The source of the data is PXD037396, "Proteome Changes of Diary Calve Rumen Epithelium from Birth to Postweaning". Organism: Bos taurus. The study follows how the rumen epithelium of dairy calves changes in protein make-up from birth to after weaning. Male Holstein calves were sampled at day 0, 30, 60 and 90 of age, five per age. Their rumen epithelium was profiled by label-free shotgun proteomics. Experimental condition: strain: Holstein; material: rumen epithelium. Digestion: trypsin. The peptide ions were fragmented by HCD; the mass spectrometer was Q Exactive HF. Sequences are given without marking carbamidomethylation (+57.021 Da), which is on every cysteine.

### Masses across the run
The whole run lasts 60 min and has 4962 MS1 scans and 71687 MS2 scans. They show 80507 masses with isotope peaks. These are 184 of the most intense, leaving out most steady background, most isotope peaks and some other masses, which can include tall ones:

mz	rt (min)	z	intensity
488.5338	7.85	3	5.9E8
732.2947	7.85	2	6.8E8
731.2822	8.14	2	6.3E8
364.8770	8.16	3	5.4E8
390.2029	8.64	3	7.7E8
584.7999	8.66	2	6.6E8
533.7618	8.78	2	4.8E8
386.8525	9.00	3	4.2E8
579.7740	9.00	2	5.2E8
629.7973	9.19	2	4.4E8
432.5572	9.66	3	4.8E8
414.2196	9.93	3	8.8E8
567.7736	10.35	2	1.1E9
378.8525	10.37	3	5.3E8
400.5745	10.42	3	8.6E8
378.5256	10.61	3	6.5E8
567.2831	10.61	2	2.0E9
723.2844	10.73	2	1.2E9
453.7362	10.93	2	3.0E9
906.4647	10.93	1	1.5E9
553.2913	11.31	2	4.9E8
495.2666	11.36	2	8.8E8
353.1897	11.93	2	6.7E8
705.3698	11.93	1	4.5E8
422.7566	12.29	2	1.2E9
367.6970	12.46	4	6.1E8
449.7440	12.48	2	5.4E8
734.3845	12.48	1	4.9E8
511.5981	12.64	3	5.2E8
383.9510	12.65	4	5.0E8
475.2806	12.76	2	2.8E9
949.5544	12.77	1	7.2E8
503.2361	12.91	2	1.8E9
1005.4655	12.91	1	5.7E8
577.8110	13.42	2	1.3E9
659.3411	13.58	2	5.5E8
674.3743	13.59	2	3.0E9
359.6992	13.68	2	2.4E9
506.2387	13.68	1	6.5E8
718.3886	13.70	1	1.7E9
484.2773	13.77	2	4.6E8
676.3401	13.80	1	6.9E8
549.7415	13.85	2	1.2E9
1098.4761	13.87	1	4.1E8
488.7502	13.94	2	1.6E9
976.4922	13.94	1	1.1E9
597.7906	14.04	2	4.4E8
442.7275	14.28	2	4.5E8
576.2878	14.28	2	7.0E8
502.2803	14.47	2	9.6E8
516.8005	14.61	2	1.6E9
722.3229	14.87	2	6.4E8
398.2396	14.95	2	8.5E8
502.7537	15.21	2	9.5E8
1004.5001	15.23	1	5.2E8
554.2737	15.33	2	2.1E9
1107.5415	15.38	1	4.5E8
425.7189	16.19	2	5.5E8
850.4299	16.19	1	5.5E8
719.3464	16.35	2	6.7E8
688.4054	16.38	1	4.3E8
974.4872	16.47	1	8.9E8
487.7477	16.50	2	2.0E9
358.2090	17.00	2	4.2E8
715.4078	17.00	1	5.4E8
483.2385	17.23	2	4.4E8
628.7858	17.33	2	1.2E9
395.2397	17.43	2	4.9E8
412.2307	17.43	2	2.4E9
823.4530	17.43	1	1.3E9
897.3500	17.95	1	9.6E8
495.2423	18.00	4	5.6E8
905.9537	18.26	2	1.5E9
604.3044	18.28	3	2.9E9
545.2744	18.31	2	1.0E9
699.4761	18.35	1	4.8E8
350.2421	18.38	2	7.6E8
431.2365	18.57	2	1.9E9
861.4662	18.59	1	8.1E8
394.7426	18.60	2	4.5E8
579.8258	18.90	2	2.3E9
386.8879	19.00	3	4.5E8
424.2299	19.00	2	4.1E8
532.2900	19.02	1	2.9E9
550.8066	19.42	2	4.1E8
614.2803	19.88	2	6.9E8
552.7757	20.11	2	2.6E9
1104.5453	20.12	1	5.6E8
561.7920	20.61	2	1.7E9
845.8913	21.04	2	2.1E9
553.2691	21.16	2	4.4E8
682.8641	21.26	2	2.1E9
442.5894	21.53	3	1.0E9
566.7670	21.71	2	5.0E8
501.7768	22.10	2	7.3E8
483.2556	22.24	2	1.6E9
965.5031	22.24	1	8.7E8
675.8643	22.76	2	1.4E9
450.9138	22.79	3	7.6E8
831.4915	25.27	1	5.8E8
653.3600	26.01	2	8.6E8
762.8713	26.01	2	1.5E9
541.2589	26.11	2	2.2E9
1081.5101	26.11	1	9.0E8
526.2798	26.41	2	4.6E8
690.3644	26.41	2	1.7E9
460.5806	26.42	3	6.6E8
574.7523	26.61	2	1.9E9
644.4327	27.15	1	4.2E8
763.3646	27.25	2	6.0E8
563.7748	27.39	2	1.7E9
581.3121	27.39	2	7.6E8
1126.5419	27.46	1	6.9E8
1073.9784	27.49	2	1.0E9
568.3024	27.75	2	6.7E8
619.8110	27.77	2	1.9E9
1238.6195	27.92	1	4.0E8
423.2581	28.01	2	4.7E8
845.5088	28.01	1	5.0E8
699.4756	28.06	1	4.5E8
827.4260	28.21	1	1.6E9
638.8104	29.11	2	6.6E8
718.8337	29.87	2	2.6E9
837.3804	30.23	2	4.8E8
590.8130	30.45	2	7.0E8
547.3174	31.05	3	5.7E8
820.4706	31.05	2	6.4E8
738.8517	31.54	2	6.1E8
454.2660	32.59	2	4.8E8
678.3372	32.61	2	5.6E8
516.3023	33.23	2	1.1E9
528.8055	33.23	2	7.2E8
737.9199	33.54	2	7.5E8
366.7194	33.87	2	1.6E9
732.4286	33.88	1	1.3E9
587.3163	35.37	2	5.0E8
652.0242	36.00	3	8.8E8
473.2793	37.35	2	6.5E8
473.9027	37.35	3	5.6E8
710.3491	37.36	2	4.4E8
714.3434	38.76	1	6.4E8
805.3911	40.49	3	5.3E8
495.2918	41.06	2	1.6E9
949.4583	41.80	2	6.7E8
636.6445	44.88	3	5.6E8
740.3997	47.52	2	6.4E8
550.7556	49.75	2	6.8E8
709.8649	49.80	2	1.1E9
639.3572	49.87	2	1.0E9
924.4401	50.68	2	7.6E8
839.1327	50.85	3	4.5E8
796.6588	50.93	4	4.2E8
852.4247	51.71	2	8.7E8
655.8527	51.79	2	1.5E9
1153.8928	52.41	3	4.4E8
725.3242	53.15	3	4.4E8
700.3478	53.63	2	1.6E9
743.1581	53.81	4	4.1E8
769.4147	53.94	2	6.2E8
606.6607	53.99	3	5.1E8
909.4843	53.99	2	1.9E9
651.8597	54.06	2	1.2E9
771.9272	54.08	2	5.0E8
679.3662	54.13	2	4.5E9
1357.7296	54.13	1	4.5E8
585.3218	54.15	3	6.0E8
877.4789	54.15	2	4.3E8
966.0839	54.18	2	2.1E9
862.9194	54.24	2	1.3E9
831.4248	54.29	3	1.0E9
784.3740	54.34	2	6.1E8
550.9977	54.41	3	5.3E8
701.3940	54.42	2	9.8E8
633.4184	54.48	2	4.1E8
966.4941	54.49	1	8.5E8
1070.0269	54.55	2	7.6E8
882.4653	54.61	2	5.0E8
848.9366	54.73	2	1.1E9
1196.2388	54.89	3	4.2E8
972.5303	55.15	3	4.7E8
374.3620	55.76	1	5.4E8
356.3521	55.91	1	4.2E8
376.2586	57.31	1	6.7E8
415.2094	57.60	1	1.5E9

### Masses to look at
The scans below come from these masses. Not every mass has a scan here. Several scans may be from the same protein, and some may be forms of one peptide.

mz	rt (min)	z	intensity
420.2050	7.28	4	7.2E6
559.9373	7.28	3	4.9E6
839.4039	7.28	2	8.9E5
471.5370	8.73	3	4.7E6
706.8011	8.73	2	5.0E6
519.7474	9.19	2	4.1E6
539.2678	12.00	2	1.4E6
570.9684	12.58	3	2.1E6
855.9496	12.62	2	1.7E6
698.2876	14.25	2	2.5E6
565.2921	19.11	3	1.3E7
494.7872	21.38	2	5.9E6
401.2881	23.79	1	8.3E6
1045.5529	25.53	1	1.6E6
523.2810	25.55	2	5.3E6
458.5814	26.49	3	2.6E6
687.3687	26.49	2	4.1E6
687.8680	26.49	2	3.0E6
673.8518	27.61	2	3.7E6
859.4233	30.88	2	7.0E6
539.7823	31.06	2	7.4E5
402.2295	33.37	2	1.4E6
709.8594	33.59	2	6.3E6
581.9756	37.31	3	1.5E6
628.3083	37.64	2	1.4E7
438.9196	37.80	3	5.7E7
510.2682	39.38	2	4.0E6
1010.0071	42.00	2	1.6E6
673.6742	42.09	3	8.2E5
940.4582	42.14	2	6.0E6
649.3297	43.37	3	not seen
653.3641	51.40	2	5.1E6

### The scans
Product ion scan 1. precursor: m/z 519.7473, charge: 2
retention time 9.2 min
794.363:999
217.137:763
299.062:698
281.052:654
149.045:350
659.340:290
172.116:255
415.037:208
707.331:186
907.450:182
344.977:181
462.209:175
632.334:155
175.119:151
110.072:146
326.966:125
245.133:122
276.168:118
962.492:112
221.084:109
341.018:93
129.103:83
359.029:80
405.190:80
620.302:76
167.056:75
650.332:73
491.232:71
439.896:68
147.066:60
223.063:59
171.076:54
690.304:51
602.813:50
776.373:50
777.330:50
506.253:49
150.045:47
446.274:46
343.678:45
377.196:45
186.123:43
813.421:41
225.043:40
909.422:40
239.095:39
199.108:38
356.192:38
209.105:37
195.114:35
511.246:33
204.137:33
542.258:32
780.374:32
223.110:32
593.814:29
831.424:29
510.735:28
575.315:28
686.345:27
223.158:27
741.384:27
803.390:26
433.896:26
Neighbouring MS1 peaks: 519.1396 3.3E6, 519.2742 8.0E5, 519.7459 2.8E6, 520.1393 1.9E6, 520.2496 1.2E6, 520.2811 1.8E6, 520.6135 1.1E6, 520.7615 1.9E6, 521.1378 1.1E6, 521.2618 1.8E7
Leading candidate: MLSSNTETR
Match probability: 99%
Identified fragments: 175.119 is y1, 217.137 is a2, 245.133 is b2, 276.168 is y2, 506.253 is y4, 620.302 is y5, 690.304 is y6-NH3, 707.331 is y6, 777.330 is y7-NH3, 794.363 is y7, 907.450 is y8

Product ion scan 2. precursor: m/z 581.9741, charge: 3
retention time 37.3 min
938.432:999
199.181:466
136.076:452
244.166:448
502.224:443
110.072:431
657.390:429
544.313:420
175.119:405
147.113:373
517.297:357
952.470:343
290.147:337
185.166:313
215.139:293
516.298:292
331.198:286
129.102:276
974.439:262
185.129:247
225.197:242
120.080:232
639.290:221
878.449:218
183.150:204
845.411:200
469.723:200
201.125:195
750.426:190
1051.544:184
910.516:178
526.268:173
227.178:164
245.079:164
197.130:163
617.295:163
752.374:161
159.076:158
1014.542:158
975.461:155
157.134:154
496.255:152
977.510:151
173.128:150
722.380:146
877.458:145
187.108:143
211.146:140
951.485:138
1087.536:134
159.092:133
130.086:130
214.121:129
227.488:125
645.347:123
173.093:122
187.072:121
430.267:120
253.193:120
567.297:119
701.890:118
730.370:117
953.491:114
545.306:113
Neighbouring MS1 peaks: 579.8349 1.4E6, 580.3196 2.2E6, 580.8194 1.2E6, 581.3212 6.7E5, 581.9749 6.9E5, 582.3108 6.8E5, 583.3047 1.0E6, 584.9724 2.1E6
Leading candidate: KSSEQGLDELINVSPK
Match probability: 99%
Identified fragments: 129.102 is y1-H2O, 130.086 is y1-NH3, 147.113 is y1, 244.166 is y2, 331.198 is y3, 430.267 is y4, 544.313 is y5, 617.295 is b6, 657.390 is y6, 730.370 is b7, 845.411 is b8, 974.439 is b9, 1014.542 is y9, 1087.536 is b10

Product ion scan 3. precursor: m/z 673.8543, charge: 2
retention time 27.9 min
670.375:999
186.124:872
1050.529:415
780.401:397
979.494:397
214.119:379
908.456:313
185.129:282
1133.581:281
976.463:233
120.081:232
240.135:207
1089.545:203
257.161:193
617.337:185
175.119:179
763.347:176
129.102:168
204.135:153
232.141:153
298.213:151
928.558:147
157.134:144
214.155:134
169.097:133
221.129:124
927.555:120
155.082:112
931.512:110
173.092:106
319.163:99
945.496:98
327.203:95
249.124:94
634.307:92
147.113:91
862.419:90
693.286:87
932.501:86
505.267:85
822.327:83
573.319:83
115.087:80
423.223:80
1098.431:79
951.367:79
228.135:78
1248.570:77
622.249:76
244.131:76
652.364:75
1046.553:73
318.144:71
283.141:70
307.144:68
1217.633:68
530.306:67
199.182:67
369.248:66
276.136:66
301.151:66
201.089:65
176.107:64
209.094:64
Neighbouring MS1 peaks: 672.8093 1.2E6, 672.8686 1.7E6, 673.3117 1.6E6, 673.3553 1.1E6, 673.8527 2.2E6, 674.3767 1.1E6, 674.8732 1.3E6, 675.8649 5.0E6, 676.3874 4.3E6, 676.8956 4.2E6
Leading candidate: NVSTFQPPEVTK
Match probability: 99%
Identified fragments: 120.081 is imm. F, 129.102 is y1-H2O, 147.113 is y1, 186.124 is a2, 214.119 is b2, 283.141 is b3-H2O, 301.151 is b3, 423.223 is int. PPEV, 573.319 is y5, 652.364 is y6-H2O, 670.375 is y6, 945.496 is y8, 1046.553 is y9, 1133.581 is y10
Another precursor seems to contribute: ALIAAQYSGAQVR, charge 2, m/z 674.38; its peaks: 175.119 is y1, 185.129 is b2, 298.213 is b3, 369.248 is b4, 530.306 is y5, 617.337 is y6, 780.401 is y7, 908.456 is y8, 979.494 is y9, 1050.529 is y10

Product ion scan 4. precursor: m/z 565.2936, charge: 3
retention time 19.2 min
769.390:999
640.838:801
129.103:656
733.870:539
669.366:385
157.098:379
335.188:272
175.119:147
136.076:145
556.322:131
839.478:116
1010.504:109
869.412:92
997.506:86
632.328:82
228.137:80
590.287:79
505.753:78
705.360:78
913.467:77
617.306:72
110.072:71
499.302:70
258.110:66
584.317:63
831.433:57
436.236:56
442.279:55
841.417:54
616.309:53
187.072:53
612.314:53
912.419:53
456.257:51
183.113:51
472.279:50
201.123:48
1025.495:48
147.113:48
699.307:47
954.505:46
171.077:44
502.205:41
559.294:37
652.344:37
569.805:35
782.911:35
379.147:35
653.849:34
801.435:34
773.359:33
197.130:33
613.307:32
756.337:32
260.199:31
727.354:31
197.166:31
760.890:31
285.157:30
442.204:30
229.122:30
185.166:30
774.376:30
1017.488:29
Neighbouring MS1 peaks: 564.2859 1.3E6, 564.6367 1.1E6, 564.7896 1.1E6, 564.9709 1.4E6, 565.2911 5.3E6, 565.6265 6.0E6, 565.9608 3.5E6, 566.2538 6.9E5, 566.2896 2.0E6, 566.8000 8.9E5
Leading candidate: [-17.0265]-QIYPAKPSVHTEANR
Match probability: 90%
Identified fragments: 110.072 is imm. H, 136.076 is imm. Y, 175.119 is y1, 197.130 is a2, 436.236 is y12^3, 505.753 is y9^2, 559.294 is p-H2O^3, 569.805 is y10^2, 590.287 is y5, 653.849 is y12^2, 727.354 is y6, 782.911 is y14-H2O^2, 1010.504 is y9

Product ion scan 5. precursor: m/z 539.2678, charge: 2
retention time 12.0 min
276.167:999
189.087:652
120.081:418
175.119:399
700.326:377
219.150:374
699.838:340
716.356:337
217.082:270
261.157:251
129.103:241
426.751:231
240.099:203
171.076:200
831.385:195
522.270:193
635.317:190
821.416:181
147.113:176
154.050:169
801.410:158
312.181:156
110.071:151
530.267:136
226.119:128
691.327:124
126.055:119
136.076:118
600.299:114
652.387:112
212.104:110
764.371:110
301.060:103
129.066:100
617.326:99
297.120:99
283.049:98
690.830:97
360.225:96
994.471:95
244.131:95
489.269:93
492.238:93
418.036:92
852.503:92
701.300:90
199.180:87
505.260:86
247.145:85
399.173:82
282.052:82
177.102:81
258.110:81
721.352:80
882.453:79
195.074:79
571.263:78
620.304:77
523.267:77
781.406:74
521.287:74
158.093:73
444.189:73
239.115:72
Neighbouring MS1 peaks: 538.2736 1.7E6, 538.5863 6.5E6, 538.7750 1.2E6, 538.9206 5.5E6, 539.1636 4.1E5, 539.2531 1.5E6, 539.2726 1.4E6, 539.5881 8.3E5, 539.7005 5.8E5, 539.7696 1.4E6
Leading candidate: QQGFQEVNK
Match probability: 99%
Identified fragments: 120.081 is imm. F, 129.103 is y1-H2O, 147.113 is y1, 239.115 is b2-H2O, 240.099 is b2-NH3, 244.131 is y2-NH3, 261.157 is y2, 297.120 is b3-NH3, 360.225 is y3, 444.189 is b4-NH3, 489.269 is y4, 530.267 is p-H2O^2, 571.263 is b5-H2O, 600.299 is y5-NH3, 617.326 is y5, 821.416 is y7

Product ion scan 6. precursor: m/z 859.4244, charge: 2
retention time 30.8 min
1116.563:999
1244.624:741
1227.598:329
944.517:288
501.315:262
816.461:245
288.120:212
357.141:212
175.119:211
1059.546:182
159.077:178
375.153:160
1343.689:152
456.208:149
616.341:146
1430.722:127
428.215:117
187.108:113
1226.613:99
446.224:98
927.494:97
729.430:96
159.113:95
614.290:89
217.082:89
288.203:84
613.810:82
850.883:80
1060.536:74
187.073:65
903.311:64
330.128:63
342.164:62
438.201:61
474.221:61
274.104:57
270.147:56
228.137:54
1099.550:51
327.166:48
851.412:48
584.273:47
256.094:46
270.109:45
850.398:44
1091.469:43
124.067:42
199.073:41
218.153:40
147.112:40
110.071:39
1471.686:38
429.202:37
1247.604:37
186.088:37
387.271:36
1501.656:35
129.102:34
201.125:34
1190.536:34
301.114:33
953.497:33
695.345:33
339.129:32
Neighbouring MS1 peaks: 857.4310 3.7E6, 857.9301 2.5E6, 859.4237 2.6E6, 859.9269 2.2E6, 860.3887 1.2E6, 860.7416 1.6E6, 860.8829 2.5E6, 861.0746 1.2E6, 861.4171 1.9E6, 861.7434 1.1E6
Leading candidate: TGESVQGDQSLDNVIR
Match probability: 99%
Identified fragments: 159.077 is b2, 159.113 is int. SV-CO, 175.119 is y1, 186.088 is int. QG, 187.073 is int. GE, 187.108 is int. SV, 199.073 is int. ES-H2O, 201.125 is int. SL, 217.082 is int. ES, 256.094 is int. GES-H2O, 270.109 is b3-H2O, 274.104 is int. GES, 288.120 is b3, 288.203 is y2, 301.114 is int. QGD, 357.141 is b4-H2O, 375.153 is b4, 387.271 is y3, 446.224 is a5, 456.208 is b5-H2O, 474.221 is b5, 501.315 is y4, 584.273 is b6-H2O, 613.810 is y11-H2O^2, 616.341 is y5, 729.430 is y6, 816.461 is y7, 927.494 is y8-NH3, 944.517 is y8, 1059.546 is y9, 1099.550 is y10-NH3, 1116.563 is y10, 1226.613 is y11-H2O, 1227.598 is y11-NH3, 1244.624 is y11, 1343.689 is y12, 1430.722 is y13

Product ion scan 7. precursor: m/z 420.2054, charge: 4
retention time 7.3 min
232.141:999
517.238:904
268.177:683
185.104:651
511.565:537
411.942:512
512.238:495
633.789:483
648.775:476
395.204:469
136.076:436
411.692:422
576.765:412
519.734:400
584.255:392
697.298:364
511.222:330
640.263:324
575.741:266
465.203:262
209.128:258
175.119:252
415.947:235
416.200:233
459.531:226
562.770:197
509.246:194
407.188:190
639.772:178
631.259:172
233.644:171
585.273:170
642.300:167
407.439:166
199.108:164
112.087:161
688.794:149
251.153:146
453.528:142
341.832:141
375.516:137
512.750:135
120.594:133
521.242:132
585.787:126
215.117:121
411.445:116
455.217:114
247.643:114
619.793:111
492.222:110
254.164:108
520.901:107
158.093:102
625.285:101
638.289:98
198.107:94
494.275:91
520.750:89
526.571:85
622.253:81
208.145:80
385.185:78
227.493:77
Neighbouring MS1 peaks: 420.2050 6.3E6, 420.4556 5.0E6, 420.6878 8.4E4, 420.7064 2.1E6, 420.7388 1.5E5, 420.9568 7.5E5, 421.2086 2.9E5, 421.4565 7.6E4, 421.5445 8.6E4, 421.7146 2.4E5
Leading candidate: KRPEEERDENYGR
Match probability: 99%
Identified fragments: 112.087 is imm. R-NH3, 136.076 is imm. Y, 158.093 is y1-NH3, 175.119 is y1, 198.107 is y3^2, 215.117 is y2-NH3, 232.141 is y2, 247.643 is b4-NH3^2, 268.177 is b2-NH3, 395.204 is y3, 415.947 is p-NH3^4, 416.200 is p-NH3^4 isotope, 455.217 is y7^2, 465.203 is y11^3, 492.222 is y4-NH3, 494.275 is b4-NH3, 509.246 is y4, 511.222 is y8-NH3^2, 517.238 is y12^3, 519.734 is y8^2, 575.741 is y9-NH3^2, 576.765 is b9-NH3^2, 584.255 is y9^2, 585.273 is b9^2, 633.789 is b10-NH3^2, 638.289 is y5, 639.772 is y10-H2O^2, 640.263 is y10-NH3^2, 642.300 is b10^2, 648.775 is y10^2, 688.794 is y11-NH3^2, 697.298 is y11^2

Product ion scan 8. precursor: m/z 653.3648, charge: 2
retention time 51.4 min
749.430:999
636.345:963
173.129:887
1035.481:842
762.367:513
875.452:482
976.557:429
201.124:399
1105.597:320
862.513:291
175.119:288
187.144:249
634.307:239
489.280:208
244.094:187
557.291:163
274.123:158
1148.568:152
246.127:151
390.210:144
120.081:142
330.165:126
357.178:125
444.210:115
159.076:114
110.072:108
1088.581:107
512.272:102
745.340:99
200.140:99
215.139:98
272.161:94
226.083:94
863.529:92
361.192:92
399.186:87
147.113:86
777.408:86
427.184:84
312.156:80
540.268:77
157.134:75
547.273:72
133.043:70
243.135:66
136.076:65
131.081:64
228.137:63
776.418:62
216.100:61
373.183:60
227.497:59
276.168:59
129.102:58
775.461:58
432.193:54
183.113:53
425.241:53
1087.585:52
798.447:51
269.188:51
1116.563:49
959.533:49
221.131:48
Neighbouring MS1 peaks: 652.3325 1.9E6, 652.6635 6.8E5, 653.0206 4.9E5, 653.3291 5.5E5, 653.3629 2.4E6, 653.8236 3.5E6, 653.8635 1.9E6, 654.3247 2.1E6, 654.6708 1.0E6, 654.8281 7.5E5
Leading candidate: SLENLIFVNTR
Match probability: 99%
Identified fragments: 120.081 is imm. F, 173.129 is a2, 175.119 is y1, 183.113 is b2-H2O, 201.124 is b2, 215.139 is int. LE-CO, 216.100 is int. NT, 226.083 is int. EN-H2O, 243.135 is int. LE, 244.094 is int. EN, 276.168 is y2, 312.156 is b3-H2O, 330.165 is b3, 357.178 is int. LEN, 373.183 is y3-NH3, 390.210 is y3, 427.184 is b4-NH3, 444.210 is b4, 489.280 is y4, 540.268 is b5-NH3, 557.291 is b5, 636.345 is y5, 749.430 is y6, 862.513 is y7, 959.533 is y8-NH3, 976.557 is y8, 1087.585 is y9-H2O, 1088.581 is y9-NH3, 1105.597 is y9
Another precursor seems to contribute: SAICIQSWWR, charge 2, m/z 653.82; its peaks: 159.076 is b2, 272.161 is b3, 432.193 is b4, 547.273 is y3, 634.307 is y4, 762.367 is y5, 875.452 is y6, 1035.481 is y7, 1148.568 is y8

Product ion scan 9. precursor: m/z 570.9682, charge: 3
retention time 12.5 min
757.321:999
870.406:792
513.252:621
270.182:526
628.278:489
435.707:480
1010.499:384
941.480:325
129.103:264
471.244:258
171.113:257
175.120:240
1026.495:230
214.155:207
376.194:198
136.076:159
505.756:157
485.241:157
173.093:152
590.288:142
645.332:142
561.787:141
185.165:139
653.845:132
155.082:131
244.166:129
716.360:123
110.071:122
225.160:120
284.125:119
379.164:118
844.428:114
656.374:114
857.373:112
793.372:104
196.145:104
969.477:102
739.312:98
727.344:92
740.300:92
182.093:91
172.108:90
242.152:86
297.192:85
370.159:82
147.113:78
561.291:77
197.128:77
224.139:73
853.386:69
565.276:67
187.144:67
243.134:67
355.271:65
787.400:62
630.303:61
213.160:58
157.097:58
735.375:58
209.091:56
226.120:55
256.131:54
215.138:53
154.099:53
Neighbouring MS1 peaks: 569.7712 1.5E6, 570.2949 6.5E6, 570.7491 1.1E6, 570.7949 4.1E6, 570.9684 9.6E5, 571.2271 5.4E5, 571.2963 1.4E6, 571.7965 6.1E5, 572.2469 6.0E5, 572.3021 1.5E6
Compared with scan 4, the neutral mass is about 17.02 Da heavier. The peaks in common include that scan's y1, y5, y6, y9, y9^2 and y12^2.
Leading candidate: QIYPAKPSVHTEANR
Match probability: 90%
Identified fragments: 110.071 is imm. H, 136.076 is imm. Y, 175.120 is y1, 214.155 is a2, 224.139 is b2-H2O, 242.152 is b2, 297.192 is int. PAK, 485.241 is b4-NH3, 505.756 is y9^2, 561.291 is y10-NH3^2, 590.288 is y5, 645.332 is y12-NH3^2, 653.845 is y12^2, 727.344 is y6, 735.375 is y13^2, 1010.499 is y9
Another precursor seems to contribute: LGVIEDHSNR, charge 2, m/z 570.29; its peaks: 171.113 is b2, 270.182 is b3, 376.194 is y3, 513.252 is y4, 628.278 is y5, 757.321 is y6, 870.406 is y7, 969.477 is y8, 1026.495 is y9

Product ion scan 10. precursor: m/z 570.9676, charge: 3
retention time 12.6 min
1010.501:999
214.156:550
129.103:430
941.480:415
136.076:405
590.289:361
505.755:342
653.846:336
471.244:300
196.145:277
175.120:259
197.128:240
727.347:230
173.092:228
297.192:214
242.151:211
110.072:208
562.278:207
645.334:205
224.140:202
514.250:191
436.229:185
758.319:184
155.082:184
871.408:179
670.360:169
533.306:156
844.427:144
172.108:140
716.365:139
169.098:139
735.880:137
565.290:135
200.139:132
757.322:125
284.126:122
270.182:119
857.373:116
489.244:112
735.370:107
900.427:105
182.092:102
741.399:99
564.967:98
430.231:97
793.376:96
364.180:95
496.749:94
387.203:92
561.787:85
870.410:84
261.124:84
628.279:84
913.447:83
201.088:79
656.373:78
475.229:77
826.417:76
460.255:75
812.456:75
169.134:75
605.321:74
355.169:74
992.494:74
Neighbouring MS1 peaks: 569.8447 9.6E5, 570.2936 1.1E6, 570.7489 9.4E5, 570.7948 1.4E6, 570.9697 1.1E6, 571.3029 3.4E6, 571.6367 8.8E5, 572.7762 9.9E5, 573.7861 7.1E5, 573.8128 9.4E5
The same precursor as scan 9 and at about the same time. The peaks in common include that scan's b2, y1, y5, y6, y9, y9^2, y12^2 and y13^2.
Leading candidate: QIYPAKPSVHTEANR
Match probability: 99%
Identified fragments: 110.072 is imm. H, 136.076 is imm. Y, 169.098 is int. PA, 173.092 is int. EA-CO, 175.120 is y1, 200.139 is int. AK, 201.088 is int. EA, 214.156 is a2, 224.140 is b2-H2O, 242.151 is b2, 261.124 is int. YP, 297.192 is int. PAK, 355.169 is y6-H2O^2, 364.180 is y6^2, 387.203 is b3-H2O, 460.255 is int. YPAK, 489.244 is y4, 496.749 is y9-H2O^2, 505.755 is y9^2, 564.967 is p-H2O^3, 565.290 is p-NH3^3, 590.289 is y5, 605.321 is y11^2, 645.334 is y12-NH3^2, 653.846 is y12^2, 727.347 is y6, 735.370 is y13^2, 826.417 is y7, 913.447 is y8, 992.494 is y9-H2O, 1010.501 is y9
Another precursor seems to contribute: LGVIEDHSNR, charge 2, m/z 570.29; its peaks: 270.182 is b3, 628.279 is y5, 757.322 is y6, 870.410 is y7

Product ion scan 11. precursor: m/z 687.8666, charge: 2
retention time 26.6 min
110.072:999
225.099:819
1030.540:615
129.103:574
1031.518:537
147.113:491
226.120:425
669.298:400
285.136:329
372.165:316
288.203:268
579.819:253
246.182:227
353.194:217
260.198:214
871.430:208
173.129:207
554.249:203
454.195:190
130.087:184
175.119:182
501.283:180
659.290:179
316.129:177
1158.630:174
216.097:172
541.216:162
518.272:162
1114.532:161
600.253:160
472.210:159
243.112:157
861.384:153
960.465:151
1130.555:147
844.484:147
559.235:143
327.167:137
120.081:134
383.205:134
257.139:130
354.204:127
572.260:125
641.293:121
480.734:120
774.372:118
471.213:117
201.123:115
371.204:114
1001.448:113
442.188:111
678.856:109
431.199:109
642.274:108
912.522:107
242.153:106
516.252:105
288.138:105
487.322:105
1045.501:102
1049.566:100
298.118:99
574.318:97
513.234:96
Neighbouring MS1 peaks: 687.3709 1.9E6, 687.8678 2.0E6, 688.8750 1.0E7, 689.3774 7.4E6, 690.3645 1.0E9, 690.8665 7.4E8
Leading candidate: TNKGEELDNLIK isolated at M+1
Match probability: 99%
Identified fragments: 129.103 is y1-H2O, 130.087 is y1-NH3, 147.113 is y1, 216.097 is b2, 260.198 is y2, 327.167 is b3-NH3, 383.205 is b4-H2O, 487.322 is y4, 513.234 is b5-NH3, 579.819 is y10^2, 641.293 is b6-H2O, 642.274 is b6-NH3, 659.290 is b6, 678.856 is p-NH3^2, 844.484 is y7, 1001.448 is b9, 1030.540 is y9, 1114.532 is b10, 1158.630 is y10

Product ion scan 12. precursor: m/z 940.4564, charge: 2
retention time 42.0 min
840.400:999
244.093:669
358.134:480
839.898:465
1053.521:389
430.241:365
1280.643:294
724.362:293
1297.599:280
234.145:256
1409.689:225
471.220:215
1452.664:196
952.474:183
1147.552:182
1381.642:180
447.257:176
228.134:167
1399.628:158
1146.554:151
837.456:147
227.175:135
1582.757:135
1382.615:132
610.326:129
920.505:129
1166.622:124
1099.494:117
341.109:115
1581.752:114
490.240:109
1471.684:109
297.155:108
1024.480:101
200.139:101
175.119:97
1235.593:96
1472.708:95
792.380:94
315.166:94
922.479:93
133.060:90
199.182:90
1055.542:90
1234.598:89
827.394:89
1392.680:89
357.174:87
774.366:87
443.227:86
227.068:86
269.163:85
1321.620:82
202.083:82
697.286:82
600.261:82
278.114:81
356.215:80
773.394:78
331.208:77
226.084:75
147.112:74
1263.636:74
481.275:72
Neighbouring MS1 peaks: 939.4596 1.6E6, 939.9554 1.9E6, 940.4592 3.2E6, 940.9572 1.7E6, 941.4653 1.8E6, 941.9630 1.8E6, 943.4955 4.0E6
Leading candidate: DQNLENLTDINYNVSK
Match probability: 99%
Identified fragments: 147.112 is y1, 200.139 is int. NL-CO, 226.084 is b2-H2O, 227.068 is b2-NH3, 228.134 is int. NL, 234.145 is y2, 244.093 is b2, 278.114 is int. NY, 341.109 is b3-NH3, 357.174 is int. NLE, 358.134 is b3, 443.227 is a4, 447.257 is y4, 471.220 is b4, 600.261 is b5, 610.326 is y5, 697.286 is b6-NH3, 724.362 is y6, 827.394 is b7, 837.456 is y7, 952.474 is y8, 1053.521 is y9, 1166.622 is y10, 1263.636 is y11-NH3, 1280.643 is y11, 1392.680 is y12-NH3, 1409.689 is y12

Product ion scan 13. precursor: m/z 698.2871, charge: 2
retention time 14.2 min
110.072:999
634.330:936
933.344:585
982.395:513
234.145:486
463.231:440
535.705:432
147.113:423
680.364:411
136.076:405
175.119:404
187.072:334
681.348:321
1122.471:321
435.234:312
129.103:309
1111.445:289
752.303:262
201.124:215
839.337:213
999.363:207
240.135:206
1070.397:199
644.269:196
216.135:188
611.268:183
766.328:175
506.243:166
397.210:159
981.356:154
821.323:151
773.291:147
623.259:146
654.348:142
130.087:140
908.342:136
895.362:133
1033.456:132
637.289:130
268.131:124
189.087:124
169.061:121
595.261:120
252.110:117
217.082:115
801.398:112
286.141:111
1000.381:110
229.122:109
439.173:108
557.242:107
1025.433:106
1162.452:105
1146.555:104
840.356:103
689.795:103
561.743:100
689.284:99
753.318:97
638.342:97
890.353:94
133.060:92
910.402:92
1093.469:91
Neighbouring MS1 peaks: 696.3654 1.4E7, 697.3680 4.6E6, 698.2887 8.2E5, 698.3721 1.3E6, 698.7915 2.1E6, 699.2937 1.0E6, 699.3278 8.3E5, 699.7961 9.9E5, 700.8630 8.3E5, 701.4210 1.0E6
Leading candidate: [-17.0265]-QTIHCESCYSK
Match probability: 99%
Identified fragments: 110.072 is imm. H, 129.103 is y1-H2O, 130.087 is y1-NH3, 136.076 is imm. Y, 147.113 is y1, 189.087 is int. ES-CO, 216.135 is y2-H2O, 217.082 is int. ES, 234.145 is y2, 397.210 is y3, 435.234 is a4, 463.231 is b4, 535.705 is y8^2, 557.242 is y4, 623.259 is b5, 644.269 is y5, 689.284 is p-H2O^2, 752.303 is b6, 821.323 is b7-H2O, 839.337 is b7, 933.344 is y7, 981.356 is b8-H2O, 999.363 is b8, 1070.397 is y8, 1162.452 is b9

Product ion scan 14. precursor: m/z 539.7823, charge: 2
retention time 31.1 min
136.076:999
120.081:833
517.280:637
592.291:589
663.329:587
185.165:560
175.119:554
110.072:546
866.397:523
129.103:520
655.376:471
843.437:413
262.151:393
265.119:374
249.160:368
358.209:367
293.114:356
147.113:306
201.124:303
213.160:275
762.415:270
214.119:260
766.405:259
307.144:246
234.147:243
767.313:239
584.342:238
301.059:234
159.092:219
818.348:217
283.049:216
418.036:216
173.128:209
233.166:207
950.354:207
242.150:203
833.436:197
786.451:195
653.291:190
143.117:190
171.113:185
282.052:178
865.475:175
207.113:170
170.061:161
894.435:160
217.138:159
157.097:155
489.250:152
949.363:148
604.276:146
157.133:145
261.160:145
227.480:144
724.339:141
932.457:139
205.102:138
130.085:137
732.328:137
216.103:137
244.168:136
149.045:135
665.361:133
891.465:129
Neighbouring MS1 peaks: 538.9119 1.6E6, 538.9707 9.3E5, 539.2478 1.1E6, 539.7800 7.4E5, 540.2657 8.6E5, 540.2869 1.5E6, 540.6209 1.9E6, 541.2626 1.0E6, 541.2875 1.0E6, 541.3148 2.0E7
Leading candidate: YEVAVPLCK
Match probability: 50%
Identified fragments: 129.103 is y1-H2O, 130.085 is y1-NH3, 136.076 is imm. Y, 147.113 is y1, 265.119 is a2, 293.114 is b2, 307.144 is y2, 517.280 is y4, 786.451 is y7, 932.457 is b8
Another precursor seems to contribute: KADIGVAMGIAGSDVSK, charge 3, m/z 540.29; its peaks: 234.147 is y2, 584.342 is b6, 592.291 is y6, 655.376 is b7, 663.329 is y7, 833.436 is y9, 843.437 is b9

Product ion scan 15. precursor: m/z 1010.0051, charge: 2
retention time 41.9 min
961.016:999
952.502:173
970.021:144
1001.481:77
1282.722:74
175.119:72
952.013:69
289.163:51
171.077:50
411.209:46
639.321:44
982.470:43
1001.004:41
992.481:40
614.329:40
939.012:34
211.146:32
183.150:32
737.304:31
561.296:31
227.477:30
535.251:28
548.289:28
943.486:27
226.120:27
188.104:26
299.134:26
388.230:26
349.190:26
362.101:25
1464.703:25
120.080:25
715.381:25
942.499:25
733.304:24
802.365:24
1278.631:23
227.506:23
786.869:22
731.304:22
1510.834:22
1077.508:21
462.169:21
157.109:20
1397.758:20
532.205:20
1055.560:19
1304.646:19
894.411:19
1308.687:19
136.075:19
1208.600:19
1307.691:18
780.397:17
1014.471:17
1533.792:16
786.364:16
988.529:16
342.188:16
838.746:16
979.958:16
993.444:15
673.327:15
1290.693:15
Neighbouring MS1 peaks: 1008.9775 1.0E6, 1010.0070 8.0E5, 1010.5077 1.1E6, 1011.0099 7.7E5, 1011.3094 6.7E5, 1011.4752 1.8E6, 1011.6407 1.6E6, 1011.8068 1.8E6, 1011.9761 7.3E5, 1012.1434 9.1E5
Leading candidate: RGQS[+79.9663]LDNLIQVTPEVNR
Match probability: 99%
Identified fragments: 157.109 is y1-H2O, 175.119 is y1, 289.163 is y2, 342.188 is b3, 388.230 is y3, 411.209 is b4-H3PO4, 614.329 is y5, 639.321 is b6-H3PO4, 715.381 is y6, 737.304 is b6, 942.499 is y8, 961.016 is p-H3PO4^2, 1001.004 is p-H2O^2, 1001.481 is p-NH3^2, 1077.508 is b9, 1282.722 is y11, 1304.646 is b11, 1307.691 is b12-H3PO4, 1308.687 is b12-H3PO4 isotope, 1397.758 is y12, 1510.834 is y13, 1533.792 is b14-H3PO4

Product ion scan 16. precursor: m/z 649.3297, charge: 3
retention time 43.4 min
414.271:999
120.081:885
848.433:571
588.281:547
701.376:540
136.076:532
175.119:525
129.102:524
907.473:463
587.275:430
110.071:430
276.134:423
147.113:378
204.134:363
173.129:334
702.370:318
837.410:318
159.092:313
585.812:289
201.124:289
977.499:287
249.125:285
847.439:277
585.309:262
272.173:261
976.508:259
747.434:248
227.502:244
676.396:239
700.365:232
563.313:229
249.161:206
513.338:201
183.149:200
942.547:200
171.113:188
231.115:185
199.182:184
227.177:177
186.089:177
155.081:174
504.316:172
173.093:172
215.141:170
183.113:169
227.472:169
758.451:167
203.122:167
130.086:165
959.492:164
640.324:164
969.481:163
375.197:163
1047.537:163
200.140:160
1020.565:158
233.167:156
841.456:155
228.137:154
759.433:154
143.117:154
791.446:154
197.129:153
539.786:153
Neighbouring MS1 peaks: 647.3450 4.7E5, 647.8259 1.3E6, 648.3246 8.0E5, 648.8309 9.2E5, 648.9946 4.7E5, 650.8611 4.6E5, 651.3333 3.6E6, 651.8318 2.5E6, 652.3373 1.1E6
Leading candidate: VAQHLCQMGQFMVPLGK isolated at M+2
Match probability: 85%
Identified fragments: 110.071 is imm. H, 120.081 is imm. F, 129.102 is y1-H2O, 130.086 is y1-NH3, 143.117 is a2, 147.113 is y1, 171.113 is b2, 204.134 is y2, 414.271 is y4, 513.338 is y5, 791.446 is y7, 837.410 is b7, 959.492 is y9-NH3

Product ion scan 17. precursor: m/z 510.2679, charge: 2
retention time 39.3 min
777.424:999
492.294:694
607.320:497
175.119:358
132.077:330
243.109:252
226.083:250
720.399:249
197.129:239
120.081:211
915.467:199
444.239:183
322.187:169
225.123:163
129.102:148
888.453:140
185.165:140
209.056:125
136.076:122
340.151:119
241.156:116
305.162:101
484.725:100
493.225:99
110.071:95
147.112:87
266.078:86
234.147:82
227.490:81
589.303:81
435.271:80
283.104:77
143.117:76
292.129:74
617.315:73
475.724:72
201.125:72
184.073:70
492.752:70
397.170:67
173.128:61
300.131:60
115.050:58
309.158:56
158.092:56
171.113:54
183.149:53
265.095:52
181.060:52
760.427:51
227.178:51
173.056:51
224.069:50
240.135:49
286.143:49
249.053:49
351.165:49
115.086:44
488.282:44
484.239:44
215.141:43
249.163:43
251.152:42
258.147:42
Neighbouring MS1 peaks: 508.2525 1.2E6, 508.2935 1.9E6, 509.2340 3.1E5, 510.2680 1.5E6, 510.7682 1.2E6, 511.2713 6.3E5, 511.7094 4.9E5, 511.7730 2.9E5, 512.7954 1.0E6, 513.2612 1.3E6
Leading candidate: NQGLDGLFR
Match probability: 99%
Identified fragments: 120.081 is imm. F, 143.117 is int. GL-CO, 158.092 is y1-NH3, 171.113 is int. GL, 173.056 is int. DG, 175.119 is y1, 226.083 is b2-NH3, 243.109 is b2, 283.104 is b3-NH3, 300.131 is b3, 305.162 is y2-NH3, 322.187 is y2, 435.271 is y3, 444.239 is y8-H2O^2, 492.294 is y4, 589.303 is y5-H2O, 607.320 is y5, 720.399 is y6, 777.424 is y7, 888.453 is y8-NH3

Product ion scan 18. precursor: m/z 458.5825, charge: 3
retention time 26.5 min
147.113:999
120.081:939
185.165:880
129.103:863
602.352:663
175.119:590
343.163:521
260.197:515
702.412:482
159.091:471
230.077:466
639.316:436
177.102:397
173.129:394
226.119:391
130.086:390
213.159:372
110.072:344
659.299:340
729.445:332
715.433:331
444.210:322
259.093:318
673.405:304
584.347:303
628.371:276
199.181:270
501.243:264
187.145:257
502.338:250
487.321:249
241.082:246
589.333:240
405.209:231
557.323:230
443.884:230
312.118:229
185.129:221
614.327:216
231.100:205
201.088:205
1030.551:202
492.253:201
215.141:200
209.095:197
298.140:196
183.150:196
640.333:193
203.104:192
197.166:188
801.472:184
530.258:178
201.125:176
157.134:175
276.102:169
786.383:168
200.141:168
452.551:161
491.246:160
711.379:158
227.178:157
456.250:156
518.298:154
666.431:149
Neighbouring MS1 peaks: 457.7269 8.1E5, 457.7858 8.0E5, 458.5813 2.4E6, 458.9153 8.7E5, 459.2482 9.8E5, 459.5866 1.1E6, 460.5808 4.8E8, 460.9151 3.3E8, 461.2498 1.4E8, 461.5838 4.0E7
Leading candidate: TNKGEELDNLIK
Match probability: 99%
Identified fragments: 129.103 is y1-H2O, 130.086 is y1-NH3, 147.113 is y1, 187.145 is y3^2, 260.197 is y2, 343.163 is int. LDN, 444.210 is b8^2, 456.250 is int. LDNL, 487.321 is y4, 530.258 is b5, 584.347 is y5-H2O, 602.352 is y5, 659.299 is b6, 715.433 is y6, 1030.551 is y9

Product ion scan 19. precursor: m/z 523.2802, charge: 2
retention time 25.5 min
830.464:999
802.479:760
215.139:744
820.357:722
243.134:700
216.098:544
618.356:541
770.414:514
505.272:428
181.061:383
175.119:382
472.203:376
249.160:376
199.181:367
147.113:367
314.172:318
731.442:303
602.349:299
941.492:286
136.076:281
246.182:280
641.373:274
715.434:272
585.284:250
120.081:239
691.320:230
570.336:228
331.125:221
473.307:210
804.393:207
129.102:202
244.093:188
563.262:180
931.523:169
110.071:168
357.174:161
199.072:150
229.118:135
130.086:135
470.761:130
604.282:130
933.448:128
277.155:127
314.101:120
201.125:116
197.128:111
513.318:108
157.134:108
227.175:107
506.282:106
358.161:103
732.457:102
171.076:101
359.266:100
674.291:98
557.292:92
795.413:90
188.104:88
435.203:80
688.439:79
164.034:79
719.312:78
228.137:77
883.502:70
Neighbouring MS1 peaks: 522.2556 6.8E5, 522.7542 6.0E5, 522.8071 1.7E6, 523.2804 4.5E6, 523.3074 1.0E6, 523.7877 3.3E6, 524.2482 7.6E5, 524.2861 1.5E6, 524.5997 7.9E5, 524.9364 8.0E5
Leading candidate: SQDLENIVK
Match probability: 99%
Identified fragments: 129.102 is y1-H2O, 130.086 is y1-NH3, 147.113 is y1, 188.104 is a2, 199.072 is b2-NH3, 216.098 is b2, 246.182 is y2, 314.101 is b3-NH3, 331.125 is b3, 358.161 is int. DLE, 359.266 is y3, 470.761 is y8-H2O^2, 472.203 is int. DLEN, 473.307 is y4, 602.349 is y5, 715.434 is y6, 830.464 is y7, 941.492 is y8-NH3

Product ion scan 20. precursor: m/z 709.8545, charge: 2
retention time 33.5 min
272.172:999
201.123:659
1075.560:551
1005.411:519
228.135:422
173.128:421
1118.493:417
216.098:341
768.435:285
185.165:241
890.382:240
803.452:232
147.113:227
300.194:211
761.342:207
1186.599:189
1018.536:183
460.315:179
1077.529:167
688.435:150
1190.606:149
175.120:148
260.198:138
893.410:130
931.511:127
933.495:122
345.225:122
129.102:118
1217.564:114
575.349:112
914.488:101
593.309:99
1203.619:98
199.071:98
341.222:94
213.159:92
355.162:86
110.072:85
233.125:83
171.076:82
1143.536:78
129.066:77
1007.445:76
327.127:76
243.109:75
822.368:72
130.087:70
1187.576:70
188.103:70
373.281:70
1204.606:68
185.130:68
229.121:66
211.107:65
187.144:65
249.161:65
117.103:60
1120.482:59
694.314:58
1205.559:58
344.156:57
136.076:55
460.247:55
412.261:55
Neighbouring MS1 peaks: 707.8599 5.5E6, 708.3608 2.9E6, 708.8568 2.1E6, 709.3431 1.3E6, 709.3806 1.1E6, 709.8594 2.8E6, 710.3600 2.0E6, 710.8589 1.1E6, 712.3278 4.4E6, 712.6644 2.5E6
Leading candidate: TNQGSQDLDSLIK
Match probability: 90%
Identified fragments: 129.102 is y1-H2O, 130.087 is y1-NH3, 147.113 is y1, 188.103 is a2, 199.071 is b2-NH3, 216.098 is b2, 260.198 is y2, 327.127 is b3-NH3, 344.156 is b3, 373.281 is y3, 460.315 is y4, 593.309 is y11-H2O^2, 803.452 is y7, 914.488 is y8-NH3, 931.511 is y8, 1018.536 is y9, 1075.560 is y10, 1186.599 is y11-NH3, 1203.619 is y11

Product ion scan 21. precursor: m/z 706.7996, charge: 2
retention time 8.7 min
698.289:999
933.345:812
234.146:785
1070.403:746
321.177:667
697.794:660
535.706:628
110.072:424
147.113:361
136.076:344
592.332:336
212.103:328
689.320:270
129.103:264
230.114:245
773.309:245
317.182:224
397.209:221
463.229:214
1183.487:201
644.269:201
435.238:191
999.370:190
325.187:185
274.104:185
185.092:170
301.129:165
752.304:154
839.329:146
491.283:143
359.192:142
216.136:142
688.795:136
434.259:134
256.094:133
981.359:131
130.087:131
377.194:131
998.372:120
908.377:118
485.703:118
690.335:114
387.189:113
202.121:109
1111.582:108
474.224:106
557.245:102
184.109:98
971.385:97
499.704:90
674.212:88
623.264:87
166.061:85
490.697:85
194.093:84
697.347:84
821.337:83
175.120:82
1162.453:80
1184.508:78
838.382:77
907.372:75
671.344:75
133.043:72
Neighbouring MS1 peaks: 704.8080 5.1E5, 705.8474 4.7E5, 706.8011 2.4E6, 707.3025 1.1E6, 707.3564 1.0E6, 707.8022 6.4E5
Against scan 13, the neutral mass is about 17.03 Da heavier. Recurring here: scan 13's y1, y2, y3, y4, y5, y7, y8 and y8^2.
Leading candidate: QTIHCESCYSK
Match probability: 99%
Identified fragments: 110.072 is imm. H, 129.103 is y1-H2O, 130.087 is y1-NH3, 133.043 is imm. C(cam), 136.076 is imm. Y, 147.113 is y1, 202.121 is a2, 212.103 is b2-H2O, 216.136 is y2-H2O, 230.114 is b2, 234.146 is y2, 325.187 is b3-H2O, 397.209 is y3, 463.229 is b4-NH3, 499.704 is b8-H2O^2, 535.706 is y8^2, 557.245 is y4, 623.264 is b5-NH3, 644.269 is y5, 697.794 is p-H2O^2, 698.289 is p-NH3^2, 752.304 is b6-NH3, 773.309 is y6, 839.329 is b7-NH3, 933.345 is y7, 998.372 is b8-H2O, 999.370 is b8-NH3, 1070.403 is y8, 1183.487 is y9

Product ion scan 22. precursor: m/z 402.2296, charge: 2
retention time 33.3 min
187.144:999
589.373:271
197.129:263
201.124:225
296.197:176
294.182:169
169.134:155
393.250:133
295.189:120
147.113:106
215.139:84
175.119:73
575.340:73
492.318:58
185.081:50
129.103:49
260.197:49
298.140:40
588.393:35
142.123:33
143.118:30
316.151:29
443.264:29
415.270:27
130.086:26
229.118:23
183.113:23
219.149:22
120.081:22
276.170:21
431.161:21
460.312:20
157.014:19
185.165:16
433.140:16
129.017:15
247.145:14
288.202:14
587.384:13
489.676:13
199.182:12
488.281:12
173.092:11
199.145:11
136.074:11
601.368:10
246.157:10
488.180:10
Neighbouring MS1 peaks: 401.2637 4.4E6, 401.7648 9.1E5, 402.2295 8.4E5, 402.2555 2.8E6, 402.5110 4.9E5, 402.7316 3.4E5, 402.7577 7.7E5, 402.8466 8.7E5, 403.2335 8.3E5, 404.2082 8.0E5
Leading candidate: DLDSIIK
Match probability: 45%
Next best: DLDSLIK, 45%
Identified fragments under the best match: 129.103 is y1-H2O, 130.086 is y1-NH3, 147.113 is y1, 201.124 is a2, 229.118 is b2, 260.197 is y2, 316.151 is a3, 460.312 is y4, 575.340 is y5

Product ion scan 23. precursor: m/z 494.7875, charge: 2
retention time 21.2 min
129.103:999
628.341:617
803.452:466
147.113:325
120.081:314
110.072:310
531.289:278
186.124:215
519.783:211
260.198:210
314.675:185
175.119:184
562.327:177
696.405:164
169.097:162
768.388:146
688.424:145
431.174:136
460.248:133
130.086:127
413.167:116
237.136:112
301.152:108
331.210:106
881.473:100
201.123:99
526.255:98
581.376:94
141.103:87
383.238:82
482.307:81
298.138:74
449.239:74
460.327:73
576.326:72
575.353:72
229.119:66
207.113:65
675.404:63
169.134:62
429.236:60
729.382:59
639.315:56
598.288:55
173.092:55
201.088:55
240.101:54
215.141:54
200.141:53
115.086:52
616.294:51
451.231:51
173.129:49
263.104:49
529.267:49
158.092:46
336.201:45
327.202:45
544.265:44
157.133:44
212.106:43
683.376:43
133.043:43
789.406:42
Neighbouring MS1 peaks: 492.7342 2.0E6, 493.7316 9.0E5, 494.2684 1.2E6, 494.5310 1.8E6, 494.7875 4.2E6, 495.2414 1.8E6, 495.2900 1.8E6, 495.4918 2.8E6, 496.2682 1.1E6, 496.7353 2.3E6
Leading candidate: GKDLDSIIK
Match probability: 99%
Identified fragments: 129.103 is y1-H2O, 130.086 is y1-NH3, 147.113 is y1, 169.097 is b2-NH3, 186.124 is b2, 260.198 is y2, 301.152 is b3, 336.201 is y6-NH3^2, 429.236 is int. LDSI, 529.267 is b5, 598.288 is b6-H2O, 616.294 is b6, 688.424 is y6, 729.382 is b7, 803.452 is y7

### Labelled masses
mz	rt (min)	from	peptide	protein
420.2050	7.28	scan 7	KRPEEERDENYGR	SCEL
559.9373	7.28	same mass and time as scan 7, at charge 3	KRPEEERDENYGR	SCEL
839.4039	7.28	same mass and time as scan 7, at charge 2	KRPEEERDENYGR	SCEL
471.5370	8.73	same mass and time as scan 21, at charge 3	QTIHCESCYSK	SCEL
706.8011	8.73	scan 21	QTIHCESCYSK	SCEL
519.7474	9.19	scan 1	MLSSNTETR	SCEL
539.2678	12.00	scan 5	QQGFQEVNK	SCEL
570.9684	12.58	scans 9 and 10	QIYPAKPSVHTEANR	SCEL
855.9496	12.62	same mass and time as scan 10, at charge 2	QIYPAKPSVHTEANR	SCEL
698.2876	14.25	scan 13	[-17.0265]-QTIHCESCYSK	SCEL
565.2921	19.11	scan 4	[-17.0265]-QIYPAKPSVHTEANR	SCEL
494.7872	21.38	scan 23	GKDLDSIIK	a variant or close relative of SCEL
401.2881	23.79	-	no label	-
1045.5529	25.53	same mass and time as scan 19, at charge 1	SQDLENIVK	SCEL
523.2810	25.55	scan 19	SQDLENIVK	SCEL
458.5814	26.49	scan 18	TNKGEELDNLIK	SCEL
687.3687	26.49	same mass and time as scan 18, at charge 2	TNKGEELDNLIK	SCEL
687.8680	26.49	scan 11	TNKGEELDNLIK isolated at M+1	SCEL
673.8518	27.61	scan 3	NVSTFQPPEVTK	SCEL
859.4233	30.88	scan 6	TGESVQGDQSLDNVIR	SCEL
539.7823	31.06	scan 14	YEVAVPLCK (uncertain)	KLC4, if the peptide is right
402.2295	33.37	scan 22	DLDSIIK (I or L uncertain)	SCEL
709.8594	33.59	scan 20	TNQGSQDLDSLIK	SCEL
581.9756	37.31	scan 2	KSSEQGLDELINVSPK	SCEL
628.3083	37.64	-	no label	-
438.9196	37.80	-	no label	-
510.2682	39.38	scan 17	NQGLDGLFR	SCEL
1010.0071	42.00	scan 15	RGQS[+79.9663]LDNLIQVTPEVNR	SCEL
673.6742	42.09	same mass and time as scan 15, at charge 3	RGQS[+79.9663]LDNLIQVTPEVNR	SCEL
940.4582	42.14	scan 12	DQNLENLTDINYNVSK	SCEL
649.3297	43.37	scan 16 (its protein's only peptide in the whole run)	VAQHLCQMGQFMVPLGK isolated at M+2	IFI35 (rests on one peptide)
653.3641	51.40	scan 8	SLENLIFVNTR	SCEL

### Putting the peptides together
- Scans 1, 2, 3, 4, 5, 6, 7, 8, 9, 10, 11, 12, 13, 15, 17, 18, 19, 20, 21, 22 and 23: 17 peptides of Sciellin (SCEL, A0A3Q1LGF4) or of its close relatives.